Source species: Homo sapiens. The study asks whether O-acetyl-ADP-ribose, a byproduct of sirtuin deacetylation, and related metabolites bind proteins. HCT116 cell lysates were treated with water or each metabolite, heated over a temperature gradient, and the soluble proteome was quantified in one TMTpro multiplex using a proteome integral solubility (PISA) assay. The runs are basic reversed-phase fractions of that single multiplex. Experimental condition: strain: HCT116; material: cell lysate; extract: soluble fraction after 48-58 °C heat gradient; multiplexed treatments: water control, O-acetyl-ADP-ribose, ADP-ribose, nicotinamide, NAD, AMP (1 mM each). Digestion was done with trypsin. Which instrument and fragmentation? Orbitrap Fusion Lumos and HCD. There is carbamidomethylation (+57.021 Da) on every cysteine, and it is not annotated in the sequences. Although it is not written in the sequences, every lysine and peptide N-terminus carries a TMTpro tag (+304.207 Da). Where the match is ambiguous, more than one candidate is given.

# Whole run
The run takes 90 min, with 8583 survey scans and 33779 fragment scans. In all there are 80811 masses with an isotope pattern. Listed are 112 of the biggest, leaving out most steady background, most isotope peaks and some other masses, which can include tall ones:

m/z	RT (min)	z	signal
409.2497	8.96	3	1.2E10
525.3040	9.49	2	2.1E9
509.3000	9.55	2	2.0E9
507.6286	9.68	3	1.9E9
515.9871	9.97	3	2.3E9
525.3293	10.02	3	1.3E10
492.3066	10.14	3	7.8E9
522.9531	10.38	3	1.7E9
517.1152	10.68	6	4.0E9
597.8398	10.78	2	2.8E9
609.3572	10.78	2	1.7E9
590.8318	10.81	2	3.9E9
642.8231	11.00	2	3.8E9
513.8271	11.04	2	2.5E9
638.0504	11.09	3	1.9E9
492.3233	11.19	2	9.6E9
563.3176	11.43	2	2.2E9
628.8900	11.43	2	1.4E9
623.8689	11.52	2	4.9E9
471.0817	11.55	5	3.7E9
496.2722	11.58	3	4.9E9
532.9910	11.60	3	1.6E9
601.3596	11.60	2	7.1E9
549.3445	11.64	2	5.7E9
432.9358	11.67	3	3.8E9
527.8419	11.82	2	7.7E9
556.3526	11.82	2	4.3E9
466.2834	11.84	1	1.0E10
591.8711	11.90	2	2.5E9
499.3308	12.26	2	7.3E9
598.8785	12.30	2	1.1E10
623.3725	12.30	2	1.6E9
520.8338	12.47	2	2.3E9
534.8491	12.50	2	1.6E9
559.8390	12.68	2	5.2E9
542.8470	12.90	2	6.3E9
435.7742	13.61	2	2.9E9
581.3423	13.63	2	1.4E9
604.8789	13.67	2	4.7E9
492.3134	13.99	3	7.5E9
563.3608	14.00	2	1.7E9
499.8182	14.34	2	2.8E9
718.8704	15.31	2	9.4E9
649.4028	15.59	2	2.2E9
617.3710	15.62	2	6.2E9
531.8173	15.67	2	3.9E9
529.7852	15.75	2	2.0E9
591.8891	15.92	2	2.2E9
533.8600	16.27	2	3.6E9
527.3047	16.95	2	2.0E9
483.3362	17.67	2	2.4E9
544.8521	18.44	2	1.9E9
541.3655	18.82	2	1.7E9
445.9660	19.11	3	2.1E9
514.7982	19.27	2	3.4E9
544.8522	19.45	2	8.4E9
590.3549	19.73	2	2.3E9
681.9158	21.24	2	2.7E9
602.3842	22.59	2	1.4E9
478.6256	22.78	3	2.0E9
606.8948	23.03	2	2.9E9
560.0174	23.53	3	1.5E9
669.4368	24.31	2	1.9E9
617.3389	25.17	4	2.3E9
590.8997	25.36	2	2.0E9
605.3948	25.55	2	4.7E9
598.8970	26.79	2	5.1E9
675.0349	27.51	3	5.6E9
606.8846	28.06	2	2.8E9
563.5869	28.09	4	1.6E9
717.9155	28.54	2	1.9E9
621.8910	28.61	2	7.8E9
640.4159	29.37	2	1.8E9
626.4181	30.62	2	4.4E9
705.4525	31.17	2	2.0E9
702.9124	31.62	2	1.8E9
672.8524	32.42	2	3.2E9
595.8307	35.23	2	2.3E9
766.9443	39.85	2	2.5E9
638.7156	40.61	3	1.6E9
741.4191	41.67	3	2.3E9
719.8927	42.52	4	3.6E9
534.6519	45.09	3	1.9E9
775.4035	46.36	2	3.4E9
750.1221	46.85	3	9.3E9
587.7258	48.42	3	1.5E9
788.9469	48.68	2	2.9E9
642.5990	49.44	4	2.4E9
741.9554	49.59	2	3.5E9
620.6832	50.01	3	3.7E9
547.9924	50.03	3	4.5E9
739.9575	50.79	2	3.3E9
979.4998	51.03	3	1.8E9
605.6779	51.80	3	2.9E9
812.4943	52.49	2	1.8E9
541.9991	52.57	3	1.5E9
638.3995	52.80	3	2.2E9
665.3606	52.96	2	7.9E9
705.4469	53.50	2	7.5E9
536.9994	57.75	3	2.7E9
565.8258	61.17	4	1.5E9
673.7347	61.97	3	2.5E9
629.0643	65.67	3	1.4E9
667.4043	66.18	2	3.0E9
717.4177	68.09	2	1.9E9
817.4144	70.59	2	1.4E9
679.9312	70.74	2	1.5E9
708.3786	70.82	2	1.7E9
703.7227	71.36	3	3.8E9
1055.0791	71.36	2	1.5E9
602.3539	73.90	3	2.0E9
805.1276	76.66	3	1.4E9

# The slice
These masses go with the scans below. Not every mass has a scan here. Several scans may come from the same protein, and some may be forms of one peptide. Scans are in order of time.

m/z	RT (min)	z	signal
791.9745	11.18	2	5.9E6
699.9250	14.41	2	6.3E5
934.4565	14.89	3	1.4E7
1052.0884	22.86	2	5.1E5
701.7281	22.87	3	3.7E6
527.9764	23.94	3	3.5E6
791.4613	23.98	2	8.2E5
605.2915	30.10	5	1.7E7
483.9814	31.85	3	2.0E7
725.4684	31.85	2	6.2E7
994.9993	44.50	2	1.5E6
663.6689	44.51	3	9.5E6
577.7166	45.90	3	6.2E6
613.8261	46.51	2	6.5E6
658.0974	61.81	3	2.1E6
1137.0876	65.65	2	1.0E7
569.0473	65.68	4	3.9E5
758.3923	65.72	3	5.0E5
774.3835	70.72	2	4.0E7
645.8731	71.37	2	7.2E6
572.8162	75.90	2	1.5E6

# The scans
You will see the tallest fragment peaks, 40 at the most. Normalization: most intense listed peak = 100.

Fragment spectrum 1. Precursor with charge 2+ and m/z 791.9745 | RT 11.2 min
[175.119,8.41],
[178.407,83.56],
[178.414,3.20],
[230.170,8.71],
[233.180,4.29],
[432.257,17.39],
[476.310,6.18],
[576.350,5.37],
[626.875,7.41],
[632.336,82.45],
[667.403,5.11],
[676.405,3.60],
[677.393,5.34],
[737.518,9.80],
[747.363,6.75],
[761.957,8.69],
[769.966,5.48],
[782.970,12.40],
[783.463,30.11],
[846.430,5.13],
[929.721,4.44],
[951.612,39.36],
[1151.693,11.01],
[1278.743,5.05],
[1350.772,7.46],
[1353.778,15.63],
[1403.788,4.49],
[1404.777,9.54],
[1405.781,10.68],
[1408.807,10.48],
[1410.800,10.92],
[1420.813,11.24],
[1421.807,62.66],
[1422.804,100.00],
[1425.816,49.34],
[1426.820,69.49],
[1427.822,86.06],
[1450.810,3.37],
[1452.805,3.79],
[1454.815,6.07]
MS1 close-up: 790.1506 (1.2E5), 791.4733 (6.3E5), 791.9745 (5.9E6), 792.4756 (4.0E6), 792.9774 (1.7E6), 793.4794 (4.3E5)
Putative peptide: KVDAETVGR
Confidence: firm
Could also be: none found
Protein: Uridine 5'-monophosphate synthase (UMPS, P11172)
Peak annotations: 632.336: y6; 951.612: b3; 783.463: p-NH3(2+); 432.257: y4; 782.970: p-H2O(2+); 1151.693: b5; 737.518: b1; 175.119: y1; 626.875: b6(2+); 747.363: y7; 576.350: b5(2+); 846.430: y8; 667.403: b7-H2O(2+); 676.405: b7(2+)

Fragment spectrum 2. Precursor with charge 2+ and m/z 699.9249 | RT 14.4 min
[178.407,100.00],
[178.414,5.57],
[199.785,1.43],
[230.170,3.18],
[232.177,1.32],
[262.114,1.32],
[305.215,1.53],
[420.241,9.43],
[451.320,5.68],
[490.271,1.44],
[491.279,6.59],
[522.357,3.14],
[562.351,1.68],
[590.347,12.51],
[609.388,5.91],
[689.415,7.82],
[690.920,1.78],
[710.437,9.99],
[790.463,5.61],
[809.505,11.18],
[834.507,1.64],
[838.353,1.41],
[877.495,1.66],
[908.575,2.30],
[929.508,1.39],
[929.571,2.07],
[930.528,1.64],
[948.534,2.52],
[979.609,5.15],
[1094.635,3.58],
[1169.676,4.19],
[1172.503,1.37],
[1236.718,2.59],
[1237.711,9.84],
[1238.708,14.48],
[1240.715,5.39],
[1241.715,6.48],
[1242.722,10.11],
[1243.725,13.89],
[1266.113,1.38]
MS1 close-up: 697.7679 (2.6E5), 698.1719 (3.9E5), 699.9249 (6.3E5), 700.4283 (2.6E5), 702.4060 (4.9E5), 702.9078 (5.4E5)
Putative peptide: DAVVTSAK
Confidence: firm
Could also be: none found
Protein: RILP-like protein 2 (RILPL2, Q969X0)
Peak annotations: 590.347: b3; 809.505: y5; 710.437: y4; 420.241: b1; 689.415: b4; 491.279: b2; 609.388: y3; 451.320: y1; 790.463: b5; 979.609: y7; 522.357: y2; 948.534: b7; 908.575: y6; 690.920: p-H2O(2+); 562.351: a3; 877.495: b6; 930.528: b7-H2O; 305.215: cleaved tag

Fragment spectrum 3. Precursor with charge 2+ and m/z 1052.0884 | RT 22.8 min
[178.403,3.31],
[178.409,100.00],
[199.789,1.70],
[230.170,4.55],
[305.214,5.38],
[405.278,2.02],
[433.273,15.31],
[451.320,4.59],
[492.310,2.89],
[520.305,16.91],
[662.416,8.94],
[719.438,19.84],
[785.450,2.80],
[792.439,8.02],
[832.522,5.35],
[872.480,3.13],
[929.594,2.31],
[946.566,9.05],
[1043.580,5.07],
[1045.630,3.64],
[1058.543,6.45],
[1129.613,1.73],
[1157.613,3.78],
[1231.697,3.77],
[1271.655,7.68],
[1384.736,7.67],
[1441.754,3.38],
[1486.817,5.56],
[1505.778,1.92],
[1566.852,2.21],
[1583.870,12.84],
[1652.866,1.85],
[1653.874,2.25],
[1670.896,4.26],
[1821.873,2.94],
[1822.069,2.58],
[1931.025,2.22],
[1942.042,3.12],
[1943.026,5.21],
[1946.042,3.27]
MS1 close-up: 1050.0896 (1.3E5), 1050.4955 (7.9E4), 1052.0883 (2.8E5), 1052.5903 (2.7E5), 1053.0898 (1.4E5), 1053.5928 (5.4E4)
Putative peptide: QSPPASGEVNLGPNK
Confidence: firm
Could also be: none found
Protein: RILP-like protein 2 (RILPL2, Q969X0)
Peak annotations: 719.438: y4; 520.305: b2; 433.273: b1; 1583.870: y13; 946.566: y6; 662.416: y3; 792.439: y13(2+); 1271.655: b10; 1384.736: b11; 1058.543: b8; 1486.817: y12; 305.214: cleaved tag; 832.522: y5; 1043.580: p-NH3(2+); 451.320: y1; 1670.896: y14; 1157.613: b9; 1231.697: y9; 1045.630: y7; 1441.754: b12; 872.480: b6; 492.310: a2; 785.450: b5; 1653.874: y14-NH3; 1566.852: y13-NH3; 405.278: a1; 1652.866: b14; 1129.613: a9

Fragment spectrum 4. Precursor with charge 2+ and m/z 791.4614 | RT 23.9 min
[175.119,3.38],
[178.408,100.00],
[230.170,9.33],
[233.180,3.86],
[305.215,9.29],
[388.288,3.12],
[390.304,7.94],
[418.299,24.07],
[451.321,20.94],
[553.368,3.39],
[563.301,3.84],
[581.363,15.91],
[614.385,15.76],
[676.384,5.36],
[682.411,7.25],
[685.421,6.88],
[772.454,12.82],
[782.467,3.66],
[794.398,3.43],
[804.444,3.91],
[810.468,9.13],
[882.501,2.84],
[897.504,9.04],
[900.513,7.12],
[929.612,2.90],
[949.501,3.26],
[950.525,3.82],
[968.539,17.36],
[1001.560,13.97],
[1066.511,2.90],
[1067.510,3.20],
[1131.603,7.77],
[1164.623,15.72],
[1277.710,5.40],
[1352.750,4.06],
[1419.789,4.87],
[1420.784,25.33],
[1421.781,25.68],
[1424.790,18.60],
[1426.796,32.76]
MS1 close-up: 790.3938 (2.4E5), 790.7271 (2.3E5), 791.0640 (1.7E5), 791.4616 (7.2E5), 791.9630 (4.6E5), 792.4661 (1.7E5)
Putative peptide: LYTQSAYK
Confidence: firm
Could also be: none found
Protein: Pre-mRNA-splicing factor ATP-dependent RNA helicase PRP16 (DHX38, Q92620)
Peak annotations: 418.299: b1; 451.321: y1; 968.539: b6; 581.363: b2; 614.385: y2; 1164.623: y7; 1001.560: y6; 772.454: y4; 305.215: cleaved tag; 810.468: b4; 897.504: b5; 390.304: a1; 1131.603: b7; 682.411: b3; 900.513: y5; 685.421: y3; 950.525: b6-H2O; 553.368: a2; 882.501: y5-H2O

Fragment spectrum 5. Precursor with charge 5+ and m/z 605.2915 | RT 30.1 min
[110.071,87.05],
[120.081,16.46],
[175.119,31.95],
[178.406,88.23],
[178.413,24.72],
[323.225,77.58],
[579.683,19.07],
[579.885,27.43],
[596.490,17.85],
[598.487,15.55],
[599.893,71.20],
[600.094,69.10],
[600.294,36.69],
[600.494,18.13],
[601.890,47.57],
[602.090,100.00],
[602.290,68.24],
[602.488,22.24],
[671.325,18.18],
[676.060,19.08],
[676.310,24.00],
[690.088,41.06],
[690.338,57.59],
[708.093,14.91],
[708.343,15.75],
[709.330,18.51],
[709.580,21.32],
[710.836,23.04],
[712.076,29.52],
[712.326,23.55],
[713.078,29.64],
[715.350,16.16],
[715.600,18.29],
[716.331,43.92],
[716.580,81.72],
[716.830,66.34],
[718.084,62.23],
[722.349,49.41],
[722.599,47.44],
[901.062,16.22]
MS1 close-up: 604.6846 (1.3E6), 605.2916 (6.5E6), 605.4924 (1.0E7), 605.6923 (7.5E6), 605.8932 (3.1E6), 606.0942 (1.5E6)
Putative peptide: no reliable match

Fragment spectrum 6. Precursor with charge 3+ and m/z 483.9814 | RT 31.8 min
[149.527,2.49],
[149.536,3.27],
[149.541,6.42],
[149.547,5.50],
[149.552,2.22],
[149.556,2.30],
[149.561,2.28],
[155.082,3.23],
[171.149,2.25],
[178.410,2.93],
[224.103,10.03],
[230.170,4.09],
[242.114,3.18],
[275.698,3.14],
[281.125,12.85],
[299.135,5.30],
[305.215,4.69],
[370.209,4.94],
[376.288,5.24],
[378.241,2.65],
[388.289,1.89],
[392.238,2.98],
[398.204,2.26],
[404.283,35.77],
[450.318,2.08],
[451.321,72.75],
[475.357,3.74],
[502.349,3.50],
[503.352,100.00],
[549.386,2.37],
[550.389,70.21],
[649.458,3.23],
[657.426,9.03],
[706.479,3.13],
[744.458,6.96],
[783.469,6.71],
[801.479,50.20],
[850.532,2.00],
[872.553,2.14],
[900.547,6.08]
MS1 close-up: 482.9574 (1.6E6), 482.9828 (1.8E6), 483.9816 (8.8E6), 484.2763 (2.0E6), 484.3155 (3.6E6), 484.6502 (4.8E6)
Putative peptide: VVPGSGVVK
Confidence: firm
Could also be: none found
Protein: Uridine 5'-monophosphate synthase (UMPS, P11172)
Peak annotations: 503.352: b2; 451.321: y1; 550.389: y2; 801.479: b6; 404.283: b1; 224.103: PGS-H2O internal; 657.426: b4; 744.458: b5; 783.469: b6-H2O; 900.547: b7; 299.135: PGSG internal; 376.288: a1; 305.215: cleaved tag; 475.357: a2; 155.082: PG internal; 649.458: y3; 242.114: PGS internal; 275.698: y2(2+); 706.479: y4; 398.204: PGSGV internal; 872.553: a7; 850.532: y6

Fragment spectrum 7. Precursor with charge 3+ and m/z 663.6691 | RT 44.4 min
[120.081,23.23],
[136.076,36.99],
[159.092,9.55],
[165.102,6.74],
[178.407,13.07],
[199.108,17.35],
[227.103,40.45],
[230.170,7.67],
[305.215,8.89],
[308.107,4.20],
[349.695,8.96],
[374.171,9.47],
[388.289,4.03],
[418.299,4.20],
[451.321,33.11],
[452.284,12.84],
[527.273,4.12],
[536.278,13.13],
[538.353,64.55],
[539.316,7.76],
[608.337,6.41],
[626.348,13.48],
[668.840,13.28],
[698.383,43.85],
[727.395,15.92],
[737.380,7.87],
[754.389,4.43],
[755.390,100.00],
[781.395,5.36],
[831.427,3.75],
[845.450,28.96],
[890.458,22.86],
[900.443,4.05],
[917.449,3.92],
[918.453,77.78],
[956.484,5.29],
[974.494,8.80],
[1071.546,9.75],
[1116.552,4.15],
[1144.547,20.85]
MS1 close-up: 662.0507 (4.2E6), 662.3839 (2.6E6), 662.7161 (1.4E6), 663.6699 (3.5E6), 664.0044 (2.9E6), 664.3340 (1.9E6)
Putative peptide: FSSEYPEFCSK
Confidence: firm
Could also be: none found
Protein: Dual specificity protein phosphatase 4 (DUSP4, Q13115)
Peak annotations: 755.390: b4; 918.453: b5; 538.353: y2; 698.383: y3; 227.103: PE internal; 136.076: Y immonium; 451.321: y1; 845.450: y4; 120.081: F immonium; 890.458: a5; 1144.547: b7; 199.108: PE-CO internal; 727.395: a4; 626.348: b3; 536.278: y6(2+); 452.284: b1; 1071.546: y6; 374.171: PEF internal; 349.695: y3(2+); 305.215: cleaved tag; 974.494: y5; 737.380: b4-H2O; 539.316: b2; 608.337: b3-H2O; 956.484: y5-H2O; 308.107: FC internal; 1116.552: a7; 527.273: y6-H2O(2+); 900.443: b5-H2O

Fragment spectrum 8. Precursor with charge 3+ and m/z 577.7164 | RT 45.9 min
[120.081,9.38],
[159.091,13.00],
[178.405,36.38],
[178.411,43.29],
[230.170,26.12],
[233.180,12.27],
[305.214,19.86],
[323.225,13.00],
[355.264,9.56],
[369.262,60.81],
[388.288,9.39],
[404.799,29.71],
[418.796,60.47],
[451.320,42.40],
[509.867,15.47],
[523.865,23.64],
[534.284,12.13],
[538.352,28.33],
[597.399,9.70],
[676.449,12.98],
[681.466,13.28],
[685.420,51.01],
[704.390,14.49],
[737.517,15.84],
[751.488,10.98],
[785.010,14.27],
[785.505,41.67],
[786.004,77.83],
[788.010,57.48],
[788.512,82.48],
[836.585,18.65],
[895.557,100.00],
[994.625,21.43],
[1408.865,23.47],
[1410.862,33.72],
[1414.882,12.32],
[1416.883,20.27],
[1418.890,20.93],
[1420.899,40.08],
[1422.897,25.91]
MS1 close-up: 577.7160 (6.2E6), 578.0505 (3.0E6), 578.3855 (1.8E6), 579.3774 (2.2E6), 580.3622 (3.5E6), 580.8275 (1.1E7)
Putative peptide: KVPIFSK
Confidence: firm
Could also be: none found
Protein: Mediator of RNA polymerase II transcription subunit 12 (MED12, Q93074)
Peak annotations: 895.557: y5; 369.262: b1(2+); 418.796: b2(2+); 685.420: y3; 451.320: y1; 538.352: y2; 523.865: b4(2+); 994.625: y6; 305.214: cleaved tag; 836.585: b2; 737.517: b1; 597.399: b5(2+); 120.081: F immonium

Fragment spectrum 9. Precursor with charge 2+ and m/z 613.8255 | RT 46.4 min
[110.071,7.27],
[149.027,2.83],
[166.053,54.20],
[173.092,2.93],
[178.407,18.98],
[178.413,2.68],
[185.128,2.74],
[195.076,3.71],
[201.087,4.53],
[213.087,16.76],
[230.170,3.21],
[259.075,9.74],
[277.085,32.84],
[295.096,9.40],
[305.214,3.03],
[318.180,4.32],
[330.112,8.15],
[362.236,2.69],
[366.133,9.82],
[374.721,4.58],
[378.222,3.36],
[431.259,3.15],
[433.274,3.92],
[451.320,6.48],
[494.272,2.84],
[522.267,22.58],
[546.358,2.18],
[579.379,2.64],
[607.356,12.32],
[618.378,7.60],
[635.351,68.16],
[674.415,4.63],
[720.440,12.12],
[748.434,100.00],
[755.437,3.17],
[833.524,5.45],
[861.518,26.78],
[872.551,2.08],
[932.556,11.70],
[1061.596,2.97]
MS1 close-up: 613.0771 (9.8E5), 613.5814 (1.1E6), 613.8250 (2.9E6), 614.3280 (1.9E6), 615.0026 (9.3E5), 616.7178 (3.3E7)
Putative peptide: GCLLIAEM[Oxidation]
Confidence: firm
Could also be: none found
Protein: Uridine 5'-monophosphate synthase (UMPS, P11172)
Peak annotations: 748.434: b4; 635.351: b3; 166.053: y1; 277.085: y2-H2O; 861.518: b5; 522.267: b2; 607.356: a3; 720.440: a4; 932.556: b6; 366.133: y3; 295.096: y2; 833.524: a5; 201.087: AE internal; 305.214: cleaved tag; 1061.596: b7; 173.092: AE-CO internal; 494.272: a2; 185.128: IA internal; 362.236: b1

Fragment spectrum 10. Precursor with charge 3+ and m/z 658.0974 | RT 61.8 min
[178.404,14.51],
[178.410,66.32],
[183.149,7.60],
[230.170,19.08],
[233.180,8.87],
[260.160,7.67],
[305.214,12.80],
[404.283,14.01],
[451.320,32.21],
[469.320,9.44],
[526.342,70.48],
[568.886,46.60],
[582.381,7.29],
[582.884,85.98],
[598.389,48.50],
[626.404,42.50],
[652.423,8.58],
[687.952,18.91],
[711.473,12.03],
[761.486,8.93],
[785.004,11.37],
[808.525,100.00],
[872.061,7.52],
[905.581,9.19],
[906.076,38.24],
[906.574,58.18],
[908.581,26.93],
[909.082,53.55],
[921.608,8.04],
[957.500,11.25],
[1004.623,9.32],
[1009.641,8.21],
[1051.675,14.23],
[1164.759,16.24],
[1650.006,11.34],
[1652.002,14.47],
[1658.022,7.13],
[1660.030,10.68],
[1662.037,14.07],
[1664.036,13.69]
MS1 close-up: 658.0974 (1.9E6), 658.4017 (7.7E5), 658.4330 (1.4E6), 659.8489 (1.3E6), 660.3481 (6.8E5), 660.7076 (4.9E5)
Putative peptide: VKTNLPIFK
Confidence: firm
Could also be: none found
Protein: Sorting nexin-3 (SNX3, O60493)
Peak annotations: 808.525: y4; 582.884: b5(2+); 526.342: b4(2+); 598.389: y2; 451.320: y1; 687.952: b7(2+); 1164.759: b5; 1051.675: b4; 404.283: b1; 305.214: cleaved tag; 711.473: y3; 785.004: y8(2+); 469.320: b3(2+); 761.486: b8(2+); 652.423: p-NH3(3+); 921.608: y5

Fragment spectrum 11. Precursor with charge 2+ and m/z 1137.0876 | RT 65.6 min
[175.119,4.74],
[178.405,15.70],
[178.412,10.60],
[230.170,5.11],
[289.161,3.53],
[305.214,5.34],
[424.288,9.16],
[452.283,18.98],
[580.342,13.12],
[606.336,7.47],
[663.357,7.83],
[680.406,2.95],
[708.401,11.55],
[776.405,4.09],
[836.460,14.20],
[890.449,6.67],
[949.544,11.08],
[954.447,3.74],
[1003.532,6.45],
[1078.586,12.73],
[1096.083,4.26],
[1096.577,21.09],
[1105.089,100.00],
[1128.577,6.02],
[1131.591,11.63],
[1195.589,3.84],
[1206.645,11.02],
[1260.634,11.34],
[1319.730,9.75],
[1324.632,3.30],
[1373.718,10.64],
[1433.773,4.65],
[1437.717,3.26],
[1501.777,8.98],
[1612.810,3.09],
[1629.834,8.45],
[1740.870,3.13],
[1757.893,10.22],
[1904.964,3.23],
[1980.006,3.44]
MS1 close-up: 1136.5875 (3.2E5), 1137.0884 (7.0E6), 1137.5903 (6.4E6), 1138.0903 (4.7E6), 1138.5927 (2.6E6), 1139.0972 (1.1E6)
Putative peptide: FQQQLEQLNSM[Oxidation]GFINR
Confidence: firm
Could also be: none found
Protein: Ubiquilin-4 (UBQLN4, Q9NRR5)
Peak annotations: 1105.089: p-CH4SO(2+); 452.283: b1; 836.460: b4; 580.342: b2; 1078.586: b6; 1131.591: y10-CH4SO; 708.401: b3; 1260.634: y11-CH4SO; 949.544: b5; 1206.645: b7; 1373.718: y12-CH4SO; 1757.893: y15-CH4SO; 1319.730: b8; 424.288: a1; 1501.777: y13-CH4SO; 1629.834: y14-CH4SO; 606.336: y5; 890.449: y8-CH4SO; 1003.532: y9-CH4SO; 1128.577: p-NH3(2+); 305.214: cleaved tag; 175.119: y1; 1433.773: b9; 776.405: y7-CH4SO; 1195.589: y10; 954.447: y8; 289.161: y2; 1324.632: y11; 1437.717: y12; 680.406: a3

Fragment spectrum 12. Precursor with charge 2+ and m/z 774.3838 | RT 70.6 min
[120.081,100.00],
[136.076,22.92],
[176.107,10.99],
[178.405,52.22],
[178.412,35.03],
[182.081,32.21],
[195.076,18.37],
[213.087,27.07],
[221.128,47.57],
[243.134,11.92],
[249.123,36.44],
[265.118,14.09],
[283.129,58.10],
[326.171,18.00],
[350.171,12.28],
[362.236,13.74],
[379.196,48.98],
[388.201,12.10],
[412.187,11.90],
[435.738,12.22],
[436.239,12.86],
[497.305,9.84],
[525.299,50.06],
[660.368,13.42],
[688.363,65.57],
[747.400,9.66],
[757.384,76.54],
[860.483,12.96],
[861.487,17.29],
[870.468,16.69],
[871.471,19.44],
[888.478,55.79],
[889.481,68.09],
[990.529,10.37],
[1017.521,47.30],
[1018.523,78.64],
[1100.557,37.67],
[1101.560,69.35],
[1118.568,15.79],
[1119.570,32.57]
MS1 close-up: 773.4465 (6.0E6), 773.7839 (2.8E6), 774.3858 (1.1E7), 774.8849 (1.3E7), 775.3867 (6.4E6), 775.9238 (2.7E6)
Putative peptide: GYYSLETFTY
Confidence: firm
Could also be: none found
Protein: Serine/threonine-protein phosphatase 6 catalytic subunit (PPP6C, O00743)
Peak annotations: 120.081: F immonium; 757.384: b4-H2O; 688.363: b3; 283.129: y2; 888.478: b5; 525.299: b2; 221.128: TF-CO internal; 1017.521: b6; 1100.557: b7-H2O; 249.123: TF internal; 182.081: y1; 136.076: Y immonium; 870.468: b5-H2O; 1118.568: b7; 265.118: y2-H2O; 362.236: b1; 660.368: a3; 860.483: a5; 350.171: TFT internal; 243.134: LE internal; 412.187: y3-H2O; 497.305: a2

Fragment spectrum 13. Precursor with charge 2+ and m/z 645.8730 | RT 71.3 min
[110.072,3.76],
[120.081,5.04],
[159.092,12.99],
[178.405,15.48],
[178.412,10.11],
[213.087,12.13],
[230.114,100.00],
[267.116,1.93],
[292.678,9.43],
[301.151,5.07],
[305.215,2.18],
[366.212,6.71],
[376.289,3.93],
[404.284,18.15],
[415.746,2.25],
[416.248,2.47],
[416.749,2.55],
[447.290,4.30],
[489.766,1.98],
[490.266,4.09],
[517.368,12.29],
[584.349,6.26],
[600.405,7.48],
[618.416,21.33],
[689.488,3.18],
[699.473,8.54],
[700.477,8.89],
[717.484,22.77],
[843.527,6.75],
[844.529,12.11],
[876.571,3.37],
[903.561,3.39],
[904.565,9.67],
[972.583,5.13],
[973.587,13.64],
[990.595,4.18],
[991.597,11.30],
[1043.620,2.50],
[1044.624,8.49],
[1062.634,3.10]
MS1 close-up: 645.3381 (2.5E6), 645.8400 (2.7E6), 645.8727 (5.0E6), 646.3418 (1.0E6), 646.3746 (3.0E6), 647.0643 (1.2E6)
Putative peptide: LVTVWSAPN
Confidence: firm
Could also be: none found
Protein: Serine/threonine-protein phosphatase 6 catalytic subunit (PPP6C, O00743)
Peak annotations: 230.114: y2; 717.484: b4; 618.416: b3; 159.092: W immonium; 517.368: b2; 213.087: y2-NH3; 699.473: b4-H2O; 600.405: b3-H2O; 972.583: b6-H2O; 301.151: y3; 990.595: b6; 903.561: b5; 689.488: a4; 1043.620: b7-H2O; 305.215: cleaved tag

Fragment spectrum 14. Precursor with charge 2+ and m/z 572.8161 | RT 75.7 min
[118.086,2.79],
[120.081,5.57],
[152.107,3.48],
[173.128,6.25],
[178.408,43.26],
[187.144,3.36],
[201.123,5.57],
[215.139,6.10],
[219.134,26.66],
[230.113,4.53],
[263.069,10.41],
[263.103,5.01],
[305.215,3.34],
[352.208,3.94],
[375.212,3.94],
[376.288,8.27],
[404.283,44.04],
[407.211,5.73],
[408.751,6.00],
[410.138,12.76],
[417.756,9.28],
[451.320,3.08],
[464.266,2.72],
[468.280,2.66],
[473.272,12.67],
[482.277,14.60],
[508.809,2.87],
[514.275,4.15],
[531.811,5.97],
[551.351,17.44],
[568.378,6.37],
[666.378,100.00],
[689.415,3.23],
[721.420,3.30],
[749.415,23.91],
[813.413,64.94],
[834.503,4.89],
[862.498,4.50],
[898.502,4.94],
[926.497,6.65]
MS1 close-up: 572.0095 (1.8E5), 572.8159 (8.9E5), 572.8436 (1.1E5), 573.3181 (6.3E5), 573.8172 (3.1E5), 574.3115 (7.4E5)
Putative peptide: VFDM[Oxidation]LTV
Confidence: firm
Could also be: none found
Protein: Serine/threonine-protein phosphatase 6 catalytic subunit (PPP6C, O00743)
Peak annotations: 666.378: b3; 813.413: b4; 404.283: b1; 219.134: y2; 749.415: b4-CH4SO; 551.351: b2; 410.138: FDM[Oxidation] internal; 263.069: DM[Oxidation] internal; 376.288: a1; 926.497: b5; 215.139: LT internal; 201.123: y2-H2O; 120.081: F immonium; 263.103: FD internal; 898.502: a5; 862.498: b5-CH4SO; 187.144: LT-CO internal; 305.215: cleaved tag; 118.086: y1

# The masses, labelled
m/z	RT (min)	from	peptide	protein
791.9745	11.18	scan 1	KVDAETVGR	UMPS
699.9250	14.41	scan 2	DAVVTSAK	RILPL2
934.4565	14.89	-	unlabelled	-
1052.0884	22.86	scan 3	QSPPASGEVNLGPNK	RILPL2
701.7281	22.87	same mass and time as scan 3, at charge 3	QSPPASGEVNLGPNK	RILPL2
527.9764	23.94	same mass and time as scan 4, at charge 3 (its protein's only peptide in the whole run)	LYTQSAYK	DHX38 (rests on one peptide)
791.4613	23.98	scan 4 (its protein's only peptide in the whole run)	LYTQSAYK	DHX38 (rests on one peptide)
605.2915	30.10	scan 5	unlabelled	-
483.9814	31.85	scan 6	VVPGSGVVK	UMPS
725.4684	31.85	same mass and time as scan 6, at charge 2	VVPGSGVVK	UMPS
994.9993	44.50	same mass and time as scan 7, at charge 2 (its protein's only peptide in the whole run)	FSSEYPEFCSK	DUSP4 (rests on one peptide)
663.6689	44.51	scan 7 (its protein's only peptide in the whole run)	FSSEYPEFCSK	DUSP4 (rests on one peptide)
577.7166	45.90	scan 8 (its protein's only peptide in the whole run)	KVPIFSK	MED12 (rests on one peptide)
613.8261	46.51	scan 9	GCLLIAEM[Oxidation]	UMPS
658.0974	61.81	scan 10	VKTNLPIFK	SNX3
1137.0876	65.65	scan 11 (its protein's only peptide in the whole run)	FQQQLEQLNSM[Oxidation]GFINR	UBQLN4 (rests on one peptide)
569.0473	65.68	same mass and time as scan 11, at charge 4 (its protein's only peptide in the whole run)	FQQQLEQLNSM[Oxidation]GFINR	UBQLN4 (rests on one peptide)
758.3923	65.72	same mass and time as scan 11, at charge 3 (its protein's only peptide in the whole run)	FQQQLEQLNSM[Oxidation]GFINR	UBQLN4 (rests on one peptide)
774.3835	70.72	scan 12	GYYSLETFTY	PPP6C
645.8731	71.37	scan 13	LVTVWSAPN	PPP6C
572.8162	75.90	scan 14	VFDM[Oxidation]LTV	PPP6C

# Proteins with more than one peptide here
- Scans 1, 6 and 9: 3 peptides of Uridine 5'-monophosphate synthase (UMPS, P11172). These scans cover residues 188-196, 344-352 and 364-371 of its 480 residues.
- Scans 2 and 3: 2 peptides of RILP-like protein 2 (RILPL2, Q969X0). These scans cover residues 106-120 and 180-187 of its 211 residues.
- Scans 12, 13 and 14: 3 peptides of Serine/threonine-protein phosphatase 6 catalytic subunit (PPP6C, O00743). These scans cover residues 86-95, 145-151 and 252-260 of its 305 residues.